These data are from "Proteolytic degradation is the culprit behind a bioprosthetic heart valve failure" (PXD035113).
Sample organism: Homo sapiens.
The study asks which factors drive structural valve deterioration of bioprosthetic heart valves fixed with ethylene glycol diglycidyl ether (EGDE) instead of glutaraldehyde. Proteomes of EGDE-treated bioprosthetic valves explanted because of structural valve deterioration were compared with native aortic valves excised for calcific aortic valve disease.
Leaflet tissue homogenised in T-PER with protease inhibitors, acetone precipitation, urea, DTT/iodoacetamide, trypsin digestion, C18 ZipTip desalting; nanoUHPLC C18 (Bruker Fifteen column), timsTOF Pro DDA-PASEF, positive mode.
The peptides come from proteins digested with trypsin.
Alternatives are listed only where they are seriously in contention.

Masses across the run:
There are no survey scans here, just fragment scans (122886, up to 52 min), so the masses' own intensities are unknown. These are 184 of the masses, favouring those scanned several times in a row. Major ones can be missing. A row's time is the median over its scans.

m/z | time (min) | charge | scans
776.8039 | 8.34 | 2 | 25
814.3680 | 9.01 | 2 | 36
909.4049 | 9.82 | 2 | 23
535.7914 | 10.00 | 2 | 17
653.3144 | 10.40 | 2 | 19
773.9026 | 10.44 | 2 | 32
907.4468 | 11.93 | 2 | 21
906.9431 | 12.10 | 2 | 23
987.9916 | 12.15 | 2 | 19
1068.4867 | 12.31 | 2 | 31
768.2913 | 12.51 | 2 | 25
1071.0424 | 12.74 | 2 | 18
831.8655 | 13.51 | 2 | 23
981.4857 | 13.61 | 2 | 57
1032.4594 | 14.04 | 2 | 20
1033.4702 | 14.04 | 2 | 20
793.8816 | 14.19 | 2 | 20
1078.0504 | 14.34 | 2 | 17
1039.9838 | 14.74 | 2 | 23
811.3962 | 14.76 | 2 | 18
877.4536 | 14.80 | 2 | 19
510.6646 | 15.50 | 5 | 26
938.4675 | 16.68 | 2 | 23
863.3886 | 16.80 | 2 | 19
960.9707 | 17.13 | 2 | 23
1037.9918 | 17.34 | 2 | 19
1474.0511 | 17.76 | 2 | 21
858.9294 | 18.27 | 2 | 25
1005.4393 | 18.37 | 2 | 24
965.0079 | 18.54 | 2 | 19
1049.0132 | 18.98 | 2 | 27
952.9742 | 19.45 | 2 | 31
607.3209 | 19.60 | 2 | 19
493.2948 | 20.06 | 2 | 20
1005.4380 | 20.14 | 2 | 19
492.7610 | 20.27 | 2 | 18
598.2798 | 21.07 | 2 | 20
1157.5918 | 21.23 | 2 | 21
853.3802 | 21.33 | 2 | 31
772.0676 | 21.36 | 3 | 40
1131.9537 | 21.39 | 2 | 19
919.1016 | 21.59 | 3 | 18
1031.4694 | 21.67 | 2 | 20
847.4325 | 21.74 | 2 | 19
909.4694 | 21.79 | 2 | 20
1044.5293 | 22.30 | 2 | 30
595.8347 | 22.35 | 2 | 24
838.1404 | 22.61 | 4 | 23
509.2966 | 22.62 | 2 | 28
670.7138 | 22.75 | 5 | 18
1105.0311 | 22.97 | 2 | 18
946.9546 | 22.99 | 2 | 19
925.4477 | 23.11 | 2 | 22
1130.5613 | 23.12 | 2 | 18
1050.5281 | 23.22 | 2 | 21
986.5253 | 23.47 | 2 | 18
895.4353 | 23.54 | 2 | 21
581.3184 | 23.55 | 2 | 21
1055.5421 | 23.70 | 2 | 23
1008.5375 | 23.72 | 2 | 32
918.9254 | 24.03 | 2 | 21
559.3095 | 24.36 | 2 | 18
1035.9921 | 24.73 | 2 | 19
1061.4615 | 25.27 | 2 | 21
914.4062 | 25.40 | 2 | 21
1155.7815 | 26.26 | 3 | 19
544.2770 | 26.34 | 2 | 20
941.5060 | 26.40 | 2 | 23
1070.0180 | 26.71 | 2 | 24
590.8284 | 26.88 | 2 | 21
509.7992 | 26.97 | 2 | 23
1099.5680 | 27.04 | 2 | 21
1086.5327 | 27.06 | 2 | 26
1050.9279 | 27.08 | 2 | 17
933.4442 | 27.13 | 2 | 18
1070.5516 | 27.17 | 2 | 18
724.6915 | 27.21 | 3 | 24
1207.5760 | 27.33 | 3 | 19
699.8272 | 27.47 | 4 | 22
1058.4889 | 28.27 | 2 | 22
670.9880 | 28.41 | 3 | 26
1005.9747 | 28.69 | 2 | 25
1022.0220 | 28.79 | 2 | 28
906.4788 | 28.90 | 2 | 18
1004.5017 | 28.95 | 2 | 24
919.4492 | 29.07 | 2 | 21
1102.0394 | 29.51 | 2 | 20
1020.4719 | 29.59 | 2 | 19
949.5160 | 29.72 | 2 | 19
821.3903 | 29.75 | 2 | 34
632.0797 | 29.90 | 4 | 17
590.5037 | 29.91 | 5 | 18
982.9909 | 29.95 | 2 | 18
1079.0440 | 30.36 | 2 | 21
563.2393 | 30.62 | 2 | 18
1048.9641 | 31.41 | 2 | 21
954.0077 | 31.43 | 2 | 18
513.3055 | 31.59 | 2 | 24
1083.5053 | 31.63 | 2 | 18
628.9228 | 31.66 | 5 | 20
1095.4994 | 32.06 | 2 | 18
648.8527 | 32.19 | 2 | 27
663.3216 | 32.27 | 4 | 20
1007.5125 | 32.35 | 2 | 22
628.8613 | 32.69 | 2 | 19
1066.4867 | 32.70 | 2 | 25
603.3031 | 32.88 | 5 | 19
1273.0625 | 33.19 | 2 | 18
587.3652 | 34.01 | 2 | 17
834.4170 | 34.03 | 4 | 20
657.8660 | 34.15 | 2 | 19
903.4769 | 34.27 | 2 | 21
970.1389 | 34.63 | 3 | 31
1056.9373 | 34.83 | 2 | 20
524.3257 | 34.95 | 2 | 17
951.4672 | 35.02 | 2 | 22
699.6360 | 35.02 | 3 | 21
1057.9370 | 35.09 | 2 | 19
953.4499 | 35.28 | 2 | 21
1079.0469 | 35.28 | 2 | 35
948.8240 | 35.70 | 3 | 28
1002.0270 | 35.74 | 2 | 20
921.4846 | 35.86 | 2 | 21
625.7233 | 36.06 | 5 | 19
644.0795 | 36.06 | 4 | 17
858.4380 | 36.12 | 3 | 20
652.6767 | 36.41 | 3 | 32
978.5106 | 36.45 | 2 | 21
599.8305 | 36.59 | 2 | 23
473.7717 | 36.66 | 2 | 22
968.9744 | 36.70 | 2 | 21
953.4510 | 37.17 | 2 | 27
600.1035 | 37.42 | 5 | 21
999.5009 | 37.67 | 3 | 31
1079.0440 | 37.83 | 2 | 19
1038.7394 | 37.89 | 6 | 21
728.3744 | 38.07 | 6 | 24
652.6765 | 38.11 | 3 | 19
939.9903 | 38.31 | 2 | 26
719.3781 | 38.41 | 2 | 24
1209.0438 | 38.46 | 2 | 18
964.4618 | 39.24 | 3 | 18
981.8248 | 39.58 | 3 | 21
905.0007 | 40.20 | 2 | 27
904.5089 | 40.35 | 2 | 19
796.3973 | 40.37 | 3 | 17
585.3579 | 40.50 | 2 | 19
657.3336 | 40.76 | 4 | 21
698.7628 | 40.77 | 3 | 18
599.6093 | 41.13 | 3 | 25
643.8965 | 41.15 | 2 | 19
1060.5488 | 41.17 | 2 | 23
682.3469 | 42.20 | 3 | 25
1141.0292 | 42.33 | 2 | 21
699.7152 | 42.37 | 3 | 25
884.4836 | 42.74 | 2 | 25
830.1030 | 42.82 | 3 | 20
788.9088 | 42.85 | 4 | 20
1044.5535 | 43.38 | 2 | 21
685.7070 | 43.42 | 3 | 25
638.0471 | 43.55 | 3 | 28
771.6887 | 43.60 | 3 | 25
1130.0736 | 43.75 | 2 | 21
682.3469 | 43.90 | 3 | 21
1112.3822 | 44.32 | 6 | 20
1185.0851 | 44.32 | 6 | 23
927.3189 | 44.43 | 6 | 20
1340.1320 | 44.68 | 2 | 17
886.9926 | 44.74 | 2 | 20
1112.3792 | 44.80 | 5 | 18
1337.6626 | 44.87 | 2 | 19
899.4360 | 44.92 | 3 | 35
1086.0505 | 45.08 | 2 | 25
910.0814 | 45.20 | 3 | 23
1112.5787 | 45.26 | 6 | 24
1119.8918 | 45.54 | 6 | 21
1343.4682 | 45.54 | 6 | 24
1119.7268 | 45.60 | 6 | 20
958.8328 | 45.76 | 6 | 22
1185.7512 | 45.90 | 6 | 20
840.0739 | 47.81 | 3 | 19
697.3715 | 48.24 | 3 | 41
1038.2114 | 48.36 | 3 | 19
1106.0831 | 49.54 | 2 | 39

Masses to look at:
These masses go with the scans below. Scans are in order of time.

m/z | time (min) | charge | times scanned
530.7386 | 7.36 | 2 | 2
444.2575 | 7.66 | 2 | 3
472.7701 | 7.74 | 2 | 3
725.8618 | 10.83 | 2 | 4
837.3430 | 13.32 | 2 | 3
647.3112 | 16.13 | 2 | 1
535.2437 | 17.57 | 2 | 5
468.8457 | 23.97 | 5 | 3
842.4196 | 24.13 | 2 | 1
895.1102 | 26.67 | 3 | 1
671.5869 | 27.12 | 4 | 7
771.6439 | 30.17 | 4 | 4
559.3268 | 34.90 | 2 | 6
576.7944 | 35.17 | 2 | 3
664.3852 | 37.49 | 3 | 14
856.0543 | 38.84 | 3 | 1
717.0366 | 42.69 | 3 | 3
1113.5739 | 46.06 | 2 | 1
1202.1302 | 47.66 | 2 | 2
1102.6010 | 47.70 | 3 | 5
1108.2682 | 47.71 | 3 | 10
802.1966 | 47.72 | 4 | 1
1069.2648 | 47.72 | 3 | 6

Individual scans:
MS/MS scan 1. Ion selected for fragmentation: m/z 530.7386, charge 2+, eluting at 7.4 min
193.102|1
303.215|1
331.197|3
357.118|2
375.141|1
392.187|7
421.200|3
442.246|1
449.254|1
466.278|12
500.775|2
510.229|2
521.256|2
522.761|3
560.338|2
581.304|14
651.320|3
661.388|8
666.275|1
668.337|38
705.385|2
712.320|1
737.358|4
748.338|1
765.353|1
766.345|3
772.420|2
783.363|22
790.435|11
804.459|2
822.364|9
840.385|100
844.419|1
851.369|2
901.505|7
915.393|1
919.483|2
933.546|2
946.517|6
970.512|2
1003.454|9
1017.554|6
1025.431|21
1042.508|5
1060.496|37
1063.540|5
Peak assignments: 303.215 is y2 +KR | 466.278 is y3 +Y | 581.304 is y4 +D | 668.337 is y5 +S | 783.363 is y6 +N(+0.98) | 392.187 is y6 2+ | 840.385 is y7 +G | 1003.454 is y8 +Y | 449.254 is y3-NH3 | 765.353 is y6-H2O | 766.345 is y6-NH3
Hits:
#1 GYGN(+0.98)SDYKR	99%

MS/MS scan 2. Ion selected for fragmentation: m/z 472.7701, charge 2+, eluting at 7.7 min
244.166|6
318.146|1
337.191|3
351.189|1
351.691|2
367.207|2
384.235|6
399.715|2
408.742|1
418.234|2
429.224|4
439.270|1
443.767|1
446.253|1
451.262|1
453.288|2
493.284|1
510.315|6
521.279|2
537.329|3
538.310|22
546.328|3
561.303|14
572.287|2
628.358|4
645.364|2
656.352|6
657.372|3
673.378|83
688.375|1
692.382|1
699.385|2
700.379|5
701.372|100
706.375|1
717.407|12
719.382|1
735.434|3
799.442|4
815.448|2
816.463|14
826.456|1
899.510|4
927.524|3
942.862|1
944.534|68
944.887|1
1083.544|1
Peak assignments: 244.166 is y2 +PK | 561.303 is y5 +PGY | 717.407 is y6 +R | 816.463 is y7 +V | 408.742 is y7 2+ | 384.235 is b3 +(+57.02)-AVR | 538.310 is b5 +PG | 701.372 is b6 +Y | 351.189 is b6 2+ | 399.715 is b7 2+ +P | 700.379 is y6-NH3 | 799.442 is y7-NH3 | 367.207 is b3-NH3 | 521.279 is b5-NH3 | 510.315 is a5 | 673.378 is a6 | 944.534 is p | 318.146 is int PGY
Hits:
#1 (+57.02)-AVRPGYPK	85%

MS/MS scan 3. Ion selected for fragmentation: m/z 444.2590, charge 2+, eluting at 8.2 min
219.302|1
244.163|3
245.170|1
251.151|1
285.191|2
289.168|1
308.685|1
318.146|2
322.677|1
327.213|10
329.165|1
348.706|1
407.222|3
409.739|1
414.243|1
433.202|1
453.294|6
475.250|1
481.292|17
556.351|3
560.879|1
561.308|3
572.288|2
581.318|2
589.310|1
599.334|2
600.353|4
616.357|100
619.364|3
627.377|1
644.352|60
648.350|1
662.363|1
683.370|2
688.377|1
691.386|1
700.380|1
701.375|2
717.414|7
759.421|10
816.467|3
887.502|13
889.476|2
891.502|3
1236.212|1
Relative to scan 2, the neutral mass is about 57.02 Da lighter. The peaks in common include that scan's y2, y5, y6 and y7. Shifted by that mass, divided by the ion's charge: scan 2's b3 to 327.213, b5 to 481.292, b6 to 644.352, b6 2+ to 322.677.
Peak assignments: 244.163 is y2 +PK | 407.222 is y3 +Y | 561.308 is y5 +PG | 717.414 is y6 +R | 816.467 is y7 +V | 327.213 is b3 +AVR | 481.292 is b5 +PG | 644.352 is b6 +Y | 322.677 is b6 2+ | 700.380 is y6-NH3 | 453.294 is a5 | 616.357 is a6 | 887.502 is p | 318.146 is int PGY
Hits:
#1 AVRPGYPK	99%

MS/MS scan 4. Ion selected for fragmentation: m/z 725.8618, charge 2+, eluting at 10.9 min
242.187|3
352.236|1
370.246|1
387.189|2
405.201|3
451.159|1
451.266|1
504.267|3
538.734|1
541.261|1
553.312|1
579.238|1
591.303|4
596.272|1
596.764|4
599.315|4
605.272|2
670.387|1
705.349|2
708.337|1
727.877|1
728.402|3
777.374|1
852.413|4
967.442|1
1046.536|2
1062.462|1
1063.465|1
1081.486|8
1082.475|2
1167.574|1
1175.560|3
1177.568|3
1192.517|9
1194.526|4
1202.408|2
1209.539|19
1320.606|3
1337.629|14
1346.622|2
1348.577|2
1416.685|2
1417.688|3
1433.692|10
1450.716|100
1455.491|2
Peak assignments: 405.201 is y3 +EEK | 504.267 is y4 +V | 591.303 is y5 +S | 705.349 is y6 +N | 852.413 is y7 +F | 967.442 is y8 +D | 1081.486 is y9 +N | 1209.539 is y10 +Q | 605.272 is y10 2+ | 1337.629 is y11 +K | 242.187 is b2 +LK | 370.246 is b3 +Q | 599.315 is b5 +ND | 1046.536 is b9 | 1175.560 is b10 +E | 387.189 is y3-H2O | 1063.465 is y9-H2O | 1192.517 is y10-NH3 | 596.272 is y10-H2O 2+ | 596.764 is y10-NH3 2+ | 1320.606 is y11-NH3 | 352.236 is b3-H2O | 1450.716 is p
Hits:
#1 LKQNDFNSVEEK	99%

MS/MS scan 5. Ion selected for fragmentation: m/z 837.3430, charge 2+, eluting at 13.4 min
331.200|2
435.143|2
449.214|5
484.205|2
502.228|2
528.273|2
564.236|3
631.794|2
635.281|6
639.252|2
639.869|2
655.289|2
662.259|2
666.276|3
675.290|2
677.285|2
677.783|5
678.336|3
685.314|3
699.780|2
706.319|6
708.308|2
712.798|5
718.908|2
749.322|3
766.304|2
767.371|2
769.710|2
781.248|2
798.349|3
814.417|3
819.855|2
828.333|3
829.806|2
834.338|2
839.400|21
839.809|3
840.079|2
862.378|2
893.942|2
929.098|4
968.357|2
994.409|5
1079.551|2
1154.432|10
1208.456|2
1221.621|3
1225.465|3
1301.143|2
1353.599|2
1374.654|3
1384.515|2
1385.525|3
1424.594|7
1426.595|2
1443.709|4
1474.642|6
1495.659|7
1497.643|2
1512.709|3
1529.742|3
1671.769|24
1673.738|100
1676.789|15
Peak assignments: 449.214 is y4 | 564.236 is y5 +D | 635.281 is y6 +A | 706.319 is y7 +A | 994.409 is y9 +C(+57.02)Q | 1154.432 is y10 +C(+57.02) | 1384.515 is y12 +TE | 766.304 is y13 2+ +F | 968.357 is b8 | 1225.465 is b11 +AAD | 677.285 is b12 2+ +K | 1424.594 is b13 +A | 712.798 is b13 2+ | 1495.659 is b14 +A | 502.228 is b5-H2O | 662.259 is b6-H2O | 1208.456 is b11-NH3 | 828.333 is p-H2O 2+ | 1385.525 is y12 isotope
Hits:
#1 AAFTEC(+57.02)C(+57.02)QAADKAAC(+57.02)	99%

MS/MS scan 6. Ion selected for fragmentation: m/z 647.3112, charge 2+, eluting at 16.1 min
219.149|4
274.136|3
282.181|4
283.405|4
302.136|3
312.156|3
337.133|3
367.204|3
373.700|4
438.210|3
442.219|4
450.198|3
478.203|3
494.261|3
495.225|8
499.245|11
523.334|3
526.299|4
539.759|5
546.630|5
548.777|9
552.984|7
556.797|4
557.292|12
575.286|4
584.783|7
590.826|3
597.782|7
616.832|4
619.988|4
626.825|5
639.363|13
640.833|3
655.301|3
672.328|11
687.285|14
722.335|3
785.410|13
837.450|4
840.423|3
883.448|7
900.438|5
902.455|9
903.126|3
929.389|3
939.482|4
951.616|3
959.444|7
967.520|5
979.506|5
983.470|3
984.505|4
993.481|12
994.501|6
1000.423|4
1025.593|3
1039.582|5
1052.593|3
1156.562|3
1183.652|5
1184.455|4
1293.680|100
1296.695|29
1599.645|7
Peak assignments: 494.261 is y4 | 993.481 is y8 | 1156.562 is y9 +Y | 687.285 is b5 | 929.389 is b7 +IE | 1000.423 is b8 +A
Hits:
#1 HYEEQIEAFK	70%

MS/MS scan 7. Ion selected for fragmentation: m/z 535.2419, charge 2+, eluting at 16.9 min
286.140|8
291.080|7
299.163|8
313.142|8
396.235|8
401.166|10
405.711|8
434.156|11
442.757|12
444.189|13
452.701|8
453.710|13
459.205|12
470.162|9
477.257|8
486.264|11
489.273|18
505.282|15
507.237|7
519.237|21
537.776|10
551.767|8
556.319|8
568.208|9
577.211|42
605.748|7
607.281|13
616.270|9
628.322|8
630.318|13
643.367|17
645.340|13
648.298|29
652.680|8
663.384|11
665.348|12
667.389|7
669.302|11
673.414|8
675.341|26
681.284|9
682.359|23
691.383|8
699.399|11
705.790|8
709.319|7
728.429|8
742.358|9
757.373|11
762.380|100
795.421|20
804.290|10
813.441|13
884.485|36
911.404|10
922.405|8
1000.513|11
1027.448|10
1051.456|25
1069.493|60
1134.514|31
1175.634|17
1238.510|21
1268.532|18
Peak assignments: 489.273 is y4 | 675.341 is y5 +W | 762.380 is y6 +S | 922.405 is y7 +C(+57.02) | 452.701 is y7-H2O 2+
Hits:
#1 FC(+57.02)SWVDQK	85%

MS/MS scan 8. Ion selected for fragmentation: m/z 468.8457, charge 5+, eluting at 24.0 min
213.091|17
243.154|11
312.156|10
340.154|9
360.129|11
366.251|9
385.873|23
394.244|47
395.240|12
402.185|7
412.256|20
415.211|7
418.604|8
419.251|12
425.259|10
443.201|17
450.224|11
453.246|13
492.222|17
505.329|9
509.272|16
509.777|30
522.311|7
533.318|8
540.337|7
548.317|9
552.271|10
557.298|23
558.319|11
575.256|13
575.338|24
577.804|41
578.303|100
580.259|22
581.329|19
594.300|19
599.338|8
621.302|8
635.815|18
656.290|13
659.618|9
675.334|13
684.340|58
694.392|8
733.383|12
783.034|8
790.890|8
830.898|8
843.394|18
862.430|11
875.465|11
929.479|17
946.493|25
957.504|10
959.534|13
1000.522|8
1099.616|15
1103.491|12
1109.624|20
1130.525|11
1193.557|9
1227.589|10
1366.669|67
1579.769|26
Peak assignments: 575.338 is y4 | 946.493 is y7 +AYH | 509.272 is y8 2+ +A | 577.804 is y9 2+ +H | 1366.669 is y11 +PD | 790.890 is y13 2+ +DV | 412.256 is b4 | 875.465 is b9 | 733.383 is b15 2+ | 558.319 is y4-NH3 | 929.479 is y7-NH3 | 1000.522 is y8-NH3 | 675.334 is y11-NH3 2+ | 830.898 is y14-NH3 2+ | 394.244 is b4-H2O | 548.317 is b6-H2O | 957.504 is b10-NH3 | 312.156 is int PDV | 443.201 is int HAAY | 492.222 is int PDHAA
Hits:
#1 QLGLPGPPDVPDHAAYHPFRR	90%

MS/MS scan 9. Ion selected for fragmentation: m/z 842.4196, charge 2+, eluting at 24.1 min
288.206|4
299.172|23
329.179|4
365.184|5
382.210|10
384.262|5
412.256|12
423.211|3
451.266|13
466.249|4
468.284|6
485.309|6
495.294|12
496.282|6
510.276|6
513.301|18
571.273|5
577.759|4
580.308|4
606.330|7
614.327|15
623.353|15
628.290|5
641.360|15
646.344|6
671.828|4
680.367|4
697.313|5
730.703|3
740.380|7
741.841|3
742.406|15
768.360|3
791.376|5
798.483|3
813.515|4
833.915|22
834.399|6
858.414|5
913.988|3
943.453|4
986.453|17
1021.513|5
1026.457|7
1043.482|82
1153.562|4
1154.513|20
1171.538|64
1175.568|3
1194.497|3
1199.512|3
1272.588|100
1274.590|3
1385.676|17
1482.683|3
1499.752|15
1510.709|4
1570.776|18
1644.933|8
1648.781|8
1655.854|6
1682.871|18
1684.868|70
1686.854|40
Peak assignments: 288.206 is y2 +LR | 451.266 is y3 +Y | 614.327 is y4 +Y | 986.453 is y7 +EDQ | 1043.482 is y8 +G | 1171.538 is y9 +Q | 1272.588 is y10 +T | 1385.676 is y11 +L | 1570.776 is y13 +AN | 299.172 is b3 +LAN | 412.256 is b4 +L | 513.301 is b5 +T | 641.360 is b6 +Q | 1026.457 is y8-NH3 | 1154.513 is y9-NH3 | 577.759 is y9-NH3 2+ | 628.290 is y10-NH3 2+ | 1482.683 is y12-NH3 | 741.841 is y12-NH3 2+ | 495.294 is b5-H2O | 496.282 is b5-NH3 | 623.353 is b6-H2O | 680.367 is b7-H2O | 384.262 is a4 | 485.309 is a5 | 833.915 is p-NH3 2+
Hits:
#1 LANLTQGEDQYYLR	99%

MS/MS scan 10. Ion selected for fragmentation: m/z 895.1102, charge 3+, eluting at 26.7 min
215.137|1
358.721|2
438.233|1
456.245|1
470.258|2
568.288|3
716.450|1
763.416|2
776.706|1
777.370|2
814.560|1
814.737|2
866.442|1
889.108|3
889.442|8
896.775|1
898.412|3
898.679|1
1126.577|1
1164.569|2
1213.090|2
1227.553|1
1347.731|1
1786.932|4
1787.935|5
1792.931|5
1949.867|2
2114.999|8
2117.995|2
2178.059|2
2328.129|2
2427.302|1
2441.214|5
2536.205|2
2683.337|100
Peak assignments: 716.450 is y6 | 358.721 is y6 2+ | 2114.999 is y18 | 2328.129 is y20 +NV | 1164.569 is y20 2+ | 2441.214 is y21 +I | 470.258 is b4 | 763.416 is b7 +VGH | 1949.867 is b17-H2O | 215.137 is a2 | 889.108 is p-H2O 3+ | 889.442 is p-NH3 3+ | 2683.337 is p
Hits:
#1 EIINVGHSFHVNFEDNDNRSVLK	90%

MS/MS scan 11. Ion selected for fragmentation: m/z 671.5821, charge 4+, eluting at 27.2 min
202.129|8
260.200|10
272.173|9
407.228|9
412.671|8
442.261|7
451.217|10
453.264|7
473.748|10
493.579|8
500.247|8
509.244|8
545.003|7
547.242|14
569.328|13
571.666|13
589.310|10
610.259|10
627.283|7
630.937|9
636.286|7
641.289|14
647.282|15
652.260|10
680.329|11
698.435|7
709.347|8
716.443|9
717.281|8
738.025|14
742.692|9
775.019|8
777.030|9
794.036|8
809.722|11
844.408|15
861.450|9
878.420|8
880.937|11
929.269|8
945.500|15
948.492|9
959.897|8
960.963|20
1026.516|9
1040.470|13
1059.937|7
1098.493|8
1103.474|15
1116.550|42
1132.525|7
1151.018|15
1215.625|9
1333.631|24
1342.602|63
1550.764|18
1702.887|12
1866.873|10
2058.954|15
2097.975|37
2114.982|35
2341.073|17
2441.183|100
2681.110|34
The same neutral mass as scan 10, in a different charge state. Shared peaks include that scan's y6, y18 and y21.
Peak assignments: 260.200 is y2 +LK | 716.443 is y6 | 945.500 is y8 +ND | 960.963 is y16 2+ | 2114.982 is y18 +GH | 2441.183 is y21 +INV | 569.328 is b5 | 698.435 is y6-H2O | 407.228 is y7-H2O 2+ | 2097.975 is y18-NH3 | 1116.550 is b10-H2O | 1215.625 is b11-H2O
Hits:
#1 EIINVGHSFHVNFEDNDNRSVLK	90%

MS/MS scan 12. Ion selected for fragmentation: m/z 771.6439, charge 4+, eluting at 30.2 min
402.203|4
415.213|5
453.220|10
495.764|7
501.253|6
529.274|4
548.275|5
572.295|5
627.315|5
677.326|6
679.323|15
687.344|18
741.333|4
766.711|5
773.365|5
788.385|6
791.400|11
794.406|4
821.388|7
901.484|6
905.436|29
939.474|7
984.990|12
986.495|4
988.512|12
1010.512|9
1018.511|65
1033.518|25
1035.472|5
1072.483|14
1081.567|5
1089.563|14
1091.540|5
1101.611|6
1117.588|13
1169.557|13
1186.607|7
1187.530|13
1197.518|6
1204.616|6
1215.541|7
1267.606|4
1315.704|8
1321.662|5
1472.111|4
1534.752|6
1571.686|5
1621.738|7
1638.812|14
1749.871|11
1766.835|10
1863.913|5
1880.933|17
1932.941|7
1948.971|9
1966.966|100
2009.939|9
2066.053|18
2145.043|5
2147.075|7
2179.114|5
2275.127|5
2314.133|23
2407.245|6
Peak assignments: 415.213 is y3 +HMK | 679.323 is y5 +TY | 939.474 is y7 +FL | 1010.512 is y8 +A | 1267.606 is y10 +EQ | 1638.812 is y13 +NEK | 1766.835 is y14 +Q | 627.315 is y15 3+ +I | 1966.966 is y16 +S | 2066.053 is y17 +V | 1033.518 is y17 2+ | 2179.114 is y18 +L | 2407.245 is y21 +GGN | 791.400 is b8 | 905.436 is b9 +N | 453.220 is b9 2+ | 1018.511 is b10 +L | 1117.588 is b11 +V | 1204.616 is b12 +S | 2145.043 is b20 | 1621.738 is y13-NH3 | 1948.971 is y16-H2O | 1081.567 is y18-NH3 2+ | 773.365 is b8-H2O | 501.253 is b10-NH3 2+ | 1186.607 is b12-H2O | 2275.127 is b21-NH3
Hits:
#1 KAC(+57.02)IGFGGNLVSIQNEKEQAFLTYHMK	99%

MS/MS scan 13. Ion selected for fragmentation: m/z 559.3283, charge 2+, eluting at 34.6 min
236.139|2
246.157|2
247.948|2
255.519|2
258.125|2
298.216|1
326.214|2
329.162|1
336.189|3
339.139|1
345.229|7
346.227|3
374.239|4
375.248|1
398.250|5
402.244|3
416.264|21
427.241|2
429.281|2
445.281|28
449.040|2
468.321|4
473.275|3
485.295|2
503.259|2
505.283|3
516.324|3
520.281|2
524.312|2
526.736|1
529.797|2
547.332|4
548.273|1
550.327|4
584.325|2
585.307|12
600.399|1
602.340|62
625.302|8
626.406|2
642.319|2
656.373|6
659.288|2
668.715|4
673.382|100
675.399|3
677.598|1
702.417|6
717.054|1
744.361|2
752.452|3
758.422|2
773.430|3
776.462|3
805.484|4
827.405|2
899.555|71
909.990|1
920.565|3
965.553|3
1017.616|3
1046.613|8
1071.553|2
Peak assignments: 246.157 is y2 +AR | 602.340 is y5 +EAR | 673.382 is y6 +A | 298.216 is b3 +LLA | 445.281 is b4 +F | 516.324 is b5 +A | 584.325 is y5-H2O | 585.307 is y5-NH3 | 550.327 is p-H2O 2+
Hits:
#1 LLAFAEARAR	90%

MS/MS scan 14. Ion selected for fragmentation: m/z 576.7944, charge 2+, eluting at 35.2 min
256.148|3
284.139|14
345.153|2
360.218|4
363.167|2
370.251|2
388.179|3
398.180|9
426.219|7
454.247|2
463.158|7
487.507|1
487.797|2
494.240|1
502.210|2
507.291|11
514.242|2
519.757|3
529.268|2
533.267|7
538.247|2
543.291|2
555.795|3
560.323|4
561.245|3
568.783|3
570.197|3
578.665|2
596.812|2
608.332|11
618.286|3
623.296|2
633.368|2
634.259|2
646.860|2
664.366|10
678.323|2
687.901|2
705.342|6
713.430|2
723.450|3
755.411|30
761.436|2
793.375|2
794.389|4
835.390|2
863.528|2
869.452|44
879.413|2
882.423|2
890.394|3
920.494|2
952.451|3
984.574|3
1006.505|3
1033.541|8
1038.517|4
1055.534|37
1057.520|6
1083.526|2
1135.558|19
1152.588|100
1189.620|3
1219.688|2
Peak assignments: 360.218 is y3 +NVK | 507.291 is y4 +F | 608.332 is y5 +T | 755.411 is y6 +F | 869.452 is y7 +N | 1055.534 is y8 +W | 284.139 is b2 +PW | 398.180 is b3 +N | 793.375 is b6 +FTF | 426.219 is y7-H2O 2+ | 1038.517 is y8-NH3 | 519.757 is y8-NH3 2+ | 890.394 is b7-NH3 | 256.148 is a2 | 1152.588 is p | 345.153 is int NFT-H2O | 363.167 is int NFT
Hits:
#1 PWNFTFNVK	99%

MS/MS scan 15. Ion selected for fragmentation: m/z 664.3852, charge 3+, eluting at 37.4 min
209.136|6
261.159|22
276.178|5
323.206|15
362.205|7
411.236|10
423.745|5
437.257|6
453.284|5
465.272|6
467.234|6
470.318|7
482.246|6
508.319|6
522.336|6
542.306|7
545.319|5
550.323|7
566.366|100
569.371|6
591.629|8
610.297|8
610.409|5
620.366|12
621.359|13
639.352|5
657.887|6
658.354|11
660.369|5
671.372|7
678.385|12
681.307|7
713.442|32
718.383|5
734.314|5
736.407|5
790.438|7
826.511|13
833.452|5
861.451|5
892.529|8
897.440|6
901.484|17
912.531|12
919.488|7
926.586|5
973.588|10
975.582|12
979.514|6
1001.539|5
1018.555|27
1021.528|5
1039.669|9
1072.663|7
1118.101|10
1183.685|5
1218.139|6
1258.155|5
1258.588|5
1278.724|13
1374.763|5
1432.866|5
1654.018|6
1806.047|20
Peak assignments: 566.366 is y5 | 713.442 is y6 +F | 826.511 is y7 +L | 973.588 is y8 +F | 1072.663 is y9 +V | 621.359 is b6 | 678.385 is b7 +G | 919.488 is b10 +GPS | 1018.555 is b11 +V | 1278.724 is b13 +FL | 620.366 is y11-NH3 2+ | 1806.047 is y17-NH3 | 660.369 is b7-H2O | 901.484 is b10-H2O | 261.159 is int FL | 323.206 is int PPK
Hits:
#1 PAPELLGGPSVFLFPPKPK	90%

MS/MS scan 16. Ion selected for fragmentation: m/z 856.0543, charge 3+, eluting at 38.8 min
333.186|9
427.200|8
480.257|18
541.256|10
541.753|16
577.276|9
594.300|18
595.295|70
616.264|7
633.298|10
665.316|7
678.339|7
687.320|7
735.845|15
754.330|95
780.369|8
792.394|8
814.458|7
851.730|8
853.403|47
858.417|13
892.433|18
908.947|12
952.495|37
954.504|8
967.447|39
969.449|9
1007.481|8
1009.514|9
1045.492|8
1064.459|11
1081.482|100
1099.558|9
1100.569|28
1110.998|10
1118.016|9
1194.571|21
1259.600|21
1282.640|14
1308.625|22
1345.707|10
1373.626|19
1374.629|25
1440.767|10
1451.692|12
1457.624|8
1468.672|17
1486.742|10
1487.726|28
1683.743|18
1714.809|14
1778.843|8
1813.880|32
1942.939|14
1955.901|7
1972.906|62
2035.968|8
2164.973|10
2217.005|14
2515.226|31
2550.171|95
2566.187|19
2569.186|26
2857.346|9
Peak assignments: none
Hits: unidentified

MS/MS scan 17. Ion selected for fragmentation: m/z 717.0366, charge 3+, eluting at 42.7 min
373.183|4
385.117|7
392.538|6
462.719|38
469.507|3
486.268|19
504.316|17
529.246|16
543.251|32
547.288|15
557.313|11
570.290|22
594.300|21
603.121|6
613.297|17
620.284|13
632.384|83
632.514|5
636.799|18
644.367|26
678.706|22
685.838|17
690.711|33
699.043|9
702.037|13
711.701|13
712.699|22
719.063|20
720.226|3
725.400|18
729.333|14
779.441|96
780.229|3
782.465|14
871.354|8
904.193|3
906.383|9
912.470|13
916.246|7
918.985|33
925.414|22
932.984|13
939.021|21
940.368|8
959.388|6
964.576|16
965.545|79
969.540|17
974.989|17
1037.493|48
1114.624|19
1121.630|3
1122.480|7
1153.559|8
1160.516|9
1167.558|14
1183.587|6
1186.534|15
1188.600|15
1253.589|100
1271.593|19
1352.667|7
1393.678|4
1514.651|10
Peak assignments: 504.316 is y4 | 632.384 is y6 +GA | 779.441 is y7 +F | 965.545 is y9 +SV | 974.989 is y18 2+ | 1037.493 is b10 | 1271.593 is b12 +FS | 685.838 is b13 2+ +V | 906.383 is b9-H2O | 1253.589 is b12-H2O | 1352.667 is b13-H2O
Hits:
#1 TVIGDHGDELFSVFGAPFLK	90%

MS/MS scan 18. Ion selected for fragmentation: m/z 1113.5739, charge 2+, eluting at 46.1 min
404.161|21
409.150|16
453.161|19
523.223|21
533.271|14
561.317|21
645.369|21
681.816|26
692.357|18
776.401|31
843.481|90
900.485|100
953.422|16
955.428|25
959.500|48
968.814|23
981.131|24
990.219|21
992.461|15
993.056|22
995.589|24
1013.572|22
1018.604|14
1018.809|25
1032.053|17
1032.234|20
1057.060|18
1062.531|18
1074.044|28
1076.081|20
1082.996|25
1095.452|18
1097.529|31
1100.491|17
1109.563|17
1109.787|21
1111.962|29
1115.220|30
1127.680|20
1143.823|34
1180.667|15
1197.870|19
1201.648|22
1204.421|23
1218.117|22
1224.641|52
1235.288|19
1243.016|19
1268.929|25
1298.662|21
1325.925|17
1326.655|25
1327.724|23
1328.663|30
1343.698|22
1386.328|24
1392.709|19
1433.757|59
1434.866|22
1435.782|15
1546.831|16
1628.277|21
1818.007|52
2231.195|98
Peak assignments: 645.369 is y5 | 843.481 is y7 +PT | 900.485 is y8 +G | 1013.572 is y9 +L | 1433.757 is y12 +C(+57.02)FL | 1546.831 is y13 +L | 1818.007 is y16 +LTG | 409.150 is b3 +NMY | 953.422 is b8 | 1100.491 is b9 +F | 1326.655 is b11 +LL | 1298.662 is a11
Hits:
#1 NMYLTGLC(+57.02)FLLGPTQLTQR	99%

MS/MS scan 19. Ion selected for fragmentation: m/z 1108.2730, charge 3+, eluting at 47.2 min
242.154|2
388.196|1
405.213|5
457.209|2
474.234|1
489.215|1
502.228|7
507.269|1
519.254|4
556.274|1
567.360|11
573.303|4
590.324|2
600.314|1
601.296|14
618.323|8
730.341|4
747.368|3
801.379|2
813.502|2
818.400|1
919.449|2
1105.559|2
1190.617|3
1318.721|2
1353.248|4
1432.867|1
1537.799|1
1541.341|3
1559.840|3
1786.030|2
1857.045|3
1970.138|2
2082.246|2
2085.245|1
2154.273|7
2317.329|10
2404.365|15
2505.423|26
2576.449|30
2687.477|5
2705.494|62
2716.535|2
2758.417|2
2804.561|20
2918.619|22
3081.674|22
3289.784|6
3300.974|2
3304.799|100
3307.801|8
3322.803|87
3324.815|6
Peak assignments: 567.360 is y5 | 813.502 is y7 +FV | 1190.617 is y10 +DFD | 1318.721 is y11 +K | 1559.840 is y13 +QL | 1786.030 is y15 +LL | 1857.045 is y16 +A | 1970.138 is y17 +L | 2154.273 is y19 +AL | 2317.329 is y20 +Y | 2404.365 is y21 +S | 2505.423 is y22 +T | 2576.449 is y23 +A | 2705.494 is y24 +E | 1353.248 is y24 2+ | 2804.561 is y25 +V | 2918.619 is y26 +N | 3081.674 is y27 +Y | 1541.341 is y27 2+ | 242.154 is b2 +QL | 405.213 is b3 +Y | 519.254 is b4 +N | 618.323 is b5 +V | 747.368 is b6 +E | 818.400 is b7 +A | 919.449 is b8 +T | 1537.799 is b14 | 2687.477 is y24-H2O | 502.228 is b4-NH3 | 600.314 is b5-H2O | 601.296 is b5-NH3 | 730.341 is b6-NH3 | 801.379 is b7-NH3 | 3322.803 is p
Hits:
#1 QLYNVEATSYALLALLQLKDFDFVPPVVR	99%

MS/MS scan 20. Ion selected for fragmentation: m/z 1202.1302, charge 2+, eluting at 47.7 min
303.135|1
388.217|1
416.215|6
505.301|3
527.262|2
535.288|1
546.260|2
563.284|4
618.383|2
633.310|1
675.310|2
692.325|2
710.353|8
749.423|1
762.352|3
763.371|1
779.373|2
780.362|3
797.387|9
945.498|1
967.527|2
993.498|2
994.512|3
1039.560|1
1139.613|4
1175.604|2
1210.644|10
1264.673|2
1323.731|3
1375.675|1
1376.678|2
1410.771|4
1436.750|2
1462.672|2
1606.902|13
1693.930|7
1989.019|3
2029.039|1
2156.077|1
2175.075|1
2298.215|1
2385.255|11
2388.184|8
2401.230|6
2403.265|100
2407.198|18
Peak assignments: 505.301 is y5 | 618.383 is y6 +L | 749.423 is y7 +M | 967.527 is y9 +FA | 1139.613 is y11 +TA | 1210.644 is y12 +A | 1323.731 is y13 +I | 1410.771 is y14 +S | 1606.902 is y16 +PV | 1693.930 is y17 +S | 303.135 is b3 +STN | 416.215 is b4 +I | 563.284 is b5 +F | 710.353 is b6 +F | 797.387 is b7 +S | 993.498 is b9 +PV | 1264.673 is b12 +SIA | 1436.750 is b14 +TA | 2156.077 is b21 | 2298.215 is y22-H2O | 546.260 is b5-NH3 | 779.373 is b7-H2O | 780.362 is b7-NH3 | 1175.604 is b11-H2O | 388.217 is a4 | 535.288 is a5 | 2403.265 is p
Hits:
#1 STNIFFSPVSIATAFAMLSLGTK	99%

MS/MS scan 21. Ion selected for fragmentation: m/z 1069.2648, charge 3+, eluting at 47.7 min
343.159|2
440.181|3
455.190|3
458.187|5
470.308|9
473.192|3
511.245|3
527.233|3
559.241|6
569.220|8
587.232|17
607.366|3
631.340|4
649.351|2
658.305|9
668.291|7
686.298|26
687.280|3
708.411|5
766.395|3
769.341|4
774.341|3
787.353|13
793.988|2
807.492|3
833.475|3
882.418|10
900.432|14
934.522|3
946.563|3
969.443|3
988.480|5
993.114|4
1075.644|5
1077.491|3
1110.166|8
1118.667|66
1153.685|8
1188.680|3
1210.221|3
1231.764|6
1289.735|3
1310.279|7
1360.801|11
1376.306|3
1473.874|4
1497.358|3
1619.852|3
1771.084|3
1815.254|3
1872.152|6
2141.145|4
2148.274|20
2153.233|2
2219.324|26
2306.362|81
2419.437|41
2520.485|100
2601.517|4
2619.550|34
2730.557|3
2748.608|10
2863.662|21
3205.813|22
Peak assignments: 470.308 is y4 | 607.366 is y5 +H | 708.411 is y6 +T | 807.492 is y7 +V | 1118.667 is y10 +PLT | 1231.764 is y11 +I | 1360.801 is y12 +E | 1473.874 is y13 +L | 793.988 is y14 2+ +L | 1771.084 is y16 +IA | 1872.152 is y17 +T | 993.114 is y18 2+ +I | 2148.274 is y19 +Y | 2219.324 is y20 +A | 1110.166 is y20 2+ | 2306.362 is y21 +S | 1153.685 is y21 2+ | 2419.437 is y22 +L | 1210.221 is y22 2+ | 2520.485 is y23 +T | 2619.550 is y24 +V | 1310.279 is y24 2+ | 2748.608 is y25 +E | 2863.662 is y26 +D | 343.159 is b4 | 458.187 is b5 +D | 587.232 is b6 +E | 686.298 is b7 +V | 787.353 is b8 +T | 900.432 is b9 +L | 2601.517 is y24-H2O | 2730.557 is y25-H2O | 440.181 is b5-H2O | 569.220 is b6-H2O | 668.291 is b7-H2O | 769.341 is b8-H2O | 882.418 is b9-H2O | 969.443 is b10-H2O | 559.241 is a6 | 658.305 is a7 | 473.192 is int VEDE
Hits:
#1 GGVEDEVTLSAYITIALLEIPLTVTHPVVR	99%

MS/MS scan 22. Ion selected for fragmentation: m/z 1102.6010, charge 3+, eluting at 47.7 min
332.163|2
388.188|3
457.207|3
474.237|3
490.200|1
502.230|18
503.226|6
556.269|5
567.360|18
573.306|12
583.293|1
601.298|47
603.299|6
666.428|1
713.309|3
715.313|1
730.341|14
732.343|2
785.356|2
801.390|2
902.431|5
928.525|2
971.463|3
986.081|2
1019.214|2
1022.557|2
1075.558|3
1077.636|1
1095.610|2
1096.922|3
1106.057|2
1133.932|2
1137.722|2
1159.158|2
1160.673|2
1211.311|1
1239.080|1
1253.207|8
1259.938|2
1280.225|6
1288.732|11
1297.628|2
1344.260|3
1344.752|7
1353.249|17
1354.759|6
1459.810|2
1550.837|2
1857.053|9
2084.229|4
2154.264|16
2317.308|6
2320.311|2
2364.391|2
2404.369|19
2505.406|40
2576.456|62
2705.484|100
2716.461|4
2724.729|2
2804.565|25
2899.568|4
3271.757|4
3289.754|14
Relative to scan 19, this peptide measures about 17.02 Da lighter. The peaks in common include scan 19's y19, y20, y21, y22, y23, y24, y24 2+ and y25. Moved by the same mass: scan 19's b3 to 388.188, b4 to 502.230, b5 to 601.298, b6 to 730.341, b8 to 902.431.
Peak assignments: 567.360 is y5 | 666.428 is y6 +V | 928.525 is y8 +DF | 1857.053 is y16 | 2154.264 is y19 +ALL | 1077.636 is y19 2+ | 2317.308 is y20 +Y | 1159.158 is y20 2+ | 2404.369 is y21 +S | 2505.406 is y22 +T | 1253.207 is y22 2+ | 2576.456 is y23 +A | 1288.732 is y23 2+ | 2705.484 is y24 +E | 1353.249 is y24 2+ | 2804.565 is y25 +V | 1459.810 is y26 2+ +N | 388.188 is b3 +(-17.03)-QLY | 502.230 is b4 +N | 601.298 is b5 +V | 730.341 is b6 +E | 902.431 is b8 +AT | 1280.225 is y23-NH3 2+ | 1344.260 is y24-H2O 2+ | 1344.752 is y24-NH3 2+ | 583.293 is b5-H2O | 713.309 is b6-NH3 | 474.237 is a4 | 573.306 is a5 | 1096.922 is p-NH3 3+
Hits:
#1 (-17.03)-QLYNVEATSYALLALLQLKDFDFVPPVVR	90%

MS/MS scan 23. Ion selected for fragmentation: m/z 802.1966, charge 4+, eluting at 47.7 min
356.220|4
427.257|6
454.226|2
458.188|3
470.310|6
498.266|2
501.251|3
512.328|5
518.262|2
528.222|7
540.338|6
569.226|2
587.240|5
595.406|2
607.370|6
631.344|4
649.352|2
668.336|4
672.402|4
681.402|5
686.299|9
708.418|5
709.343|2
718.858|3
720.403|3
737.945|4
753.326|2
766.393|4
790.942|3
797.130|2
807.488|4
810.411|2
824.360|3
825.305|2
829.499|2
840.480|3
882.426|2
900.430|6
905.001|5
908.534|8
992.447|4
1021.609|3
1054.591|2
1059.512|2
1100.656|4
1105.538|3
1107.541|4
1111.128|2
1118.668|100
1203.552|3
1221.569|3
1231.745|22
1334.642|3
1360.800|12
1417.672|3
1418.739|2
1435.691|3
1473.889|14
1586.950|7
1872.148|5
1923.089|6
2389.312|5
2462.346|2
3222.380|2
Same neutral mass as scan 21, at another charge and at about the same time. The peaks in common include scan 21's y5, y6, y7, y10, y11, y12, y13 and y17.
Peak assignments: 470.310 is y4 | 607.370 is y5 +H | 708.418 is y6 +T | 807.488 is y7 +V | 908.534 is y8 +T | 1021.609 is y9 +L | 1118.668 is y10 +P | 1231.745 is y11 +I | 1360.800 is y12 +E | 1473.889 is y13 +L | 1586.950 is y14 +L | 829.499 is y15 2+ +A | 1872.148 is y17 +TI | 458.188 is b5 | 587.240 is b6 +E | 686.299 is b7 +V | 900.430 is b9 +TL | 1221.569 is b12 +SAY | 1334.642 is b13 +I | 1435.691 is b14 +T | 1100.656 is y10-H2O | 569.226 is b6-H2O | 882.426 is b9-H2O | 1203.552 is b12-H2O | 1417.672 is b14-H2O | 356.220 is int LLE | 427.257 is int ALLE
Hits:
#1 GGVEDEVTLSAYITIALLEIPLTVTHPVVR	99%

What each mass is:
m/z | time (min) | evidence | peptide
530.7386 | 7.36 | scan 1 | GYGN(+0.98)SDYKR
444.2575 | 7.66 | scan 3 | AVRPGYPK
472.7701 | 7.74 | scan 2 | (+57.02)-AVRPGYPK
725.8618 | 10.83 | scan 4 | LKQNDFNSVEEK
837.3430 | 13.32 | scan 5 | AAFTEC(+57.02)C(+57.02)QAADKAAC(+57.02)
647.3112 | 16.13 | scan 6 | HYEEQIEAFK (uncertain)
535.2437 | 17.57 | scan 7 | FC(+57.02)SWVDQK
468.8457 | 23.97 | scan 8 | QLGLPGPPDVPDHAAYHPFRR
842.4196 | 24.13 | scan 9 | LANLTQGEDQYYLR
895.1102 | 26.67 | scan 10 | EIINVGHSFHVNFEDNDNRSVLK
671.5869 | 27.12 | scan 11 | EIINVGHSFHVNFEDNDNRSVLK
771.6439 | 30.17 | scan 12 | KAC(+57.02)IGFGGNLVSIQNEKEQAFLTYHMK
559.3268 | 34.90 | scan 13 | LLAFAEARAR
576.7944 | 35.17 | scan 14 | PWNFTFNVK
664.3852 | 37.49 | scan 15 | PAPELLGGPSVFLFPPKPK
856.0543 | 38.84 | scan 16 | unknown
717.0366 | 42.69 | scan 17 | TVIGDHGDELFSVFGAPFLK
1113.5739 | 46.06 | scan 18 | NMYLTGLC(+57.02)FLLGPTQLTQR
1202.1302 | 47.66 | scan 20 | STNIFFSPVSIATAFAMLSLGTK
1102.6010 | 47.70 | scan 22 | (-17.03)-QLYNVEATSYALLALLQLKDFDFVPPVVR
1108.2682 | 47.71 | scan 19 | QLYNVEATSYALLALLQLKDFDFVPPVVR
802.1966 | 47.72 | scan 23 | GGVEDEVTLSAYITIALLEIPLTVTHPVVR
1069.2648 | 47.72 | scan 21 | GGVEDEVTLSAYITIALLEIPLTVTHPVVR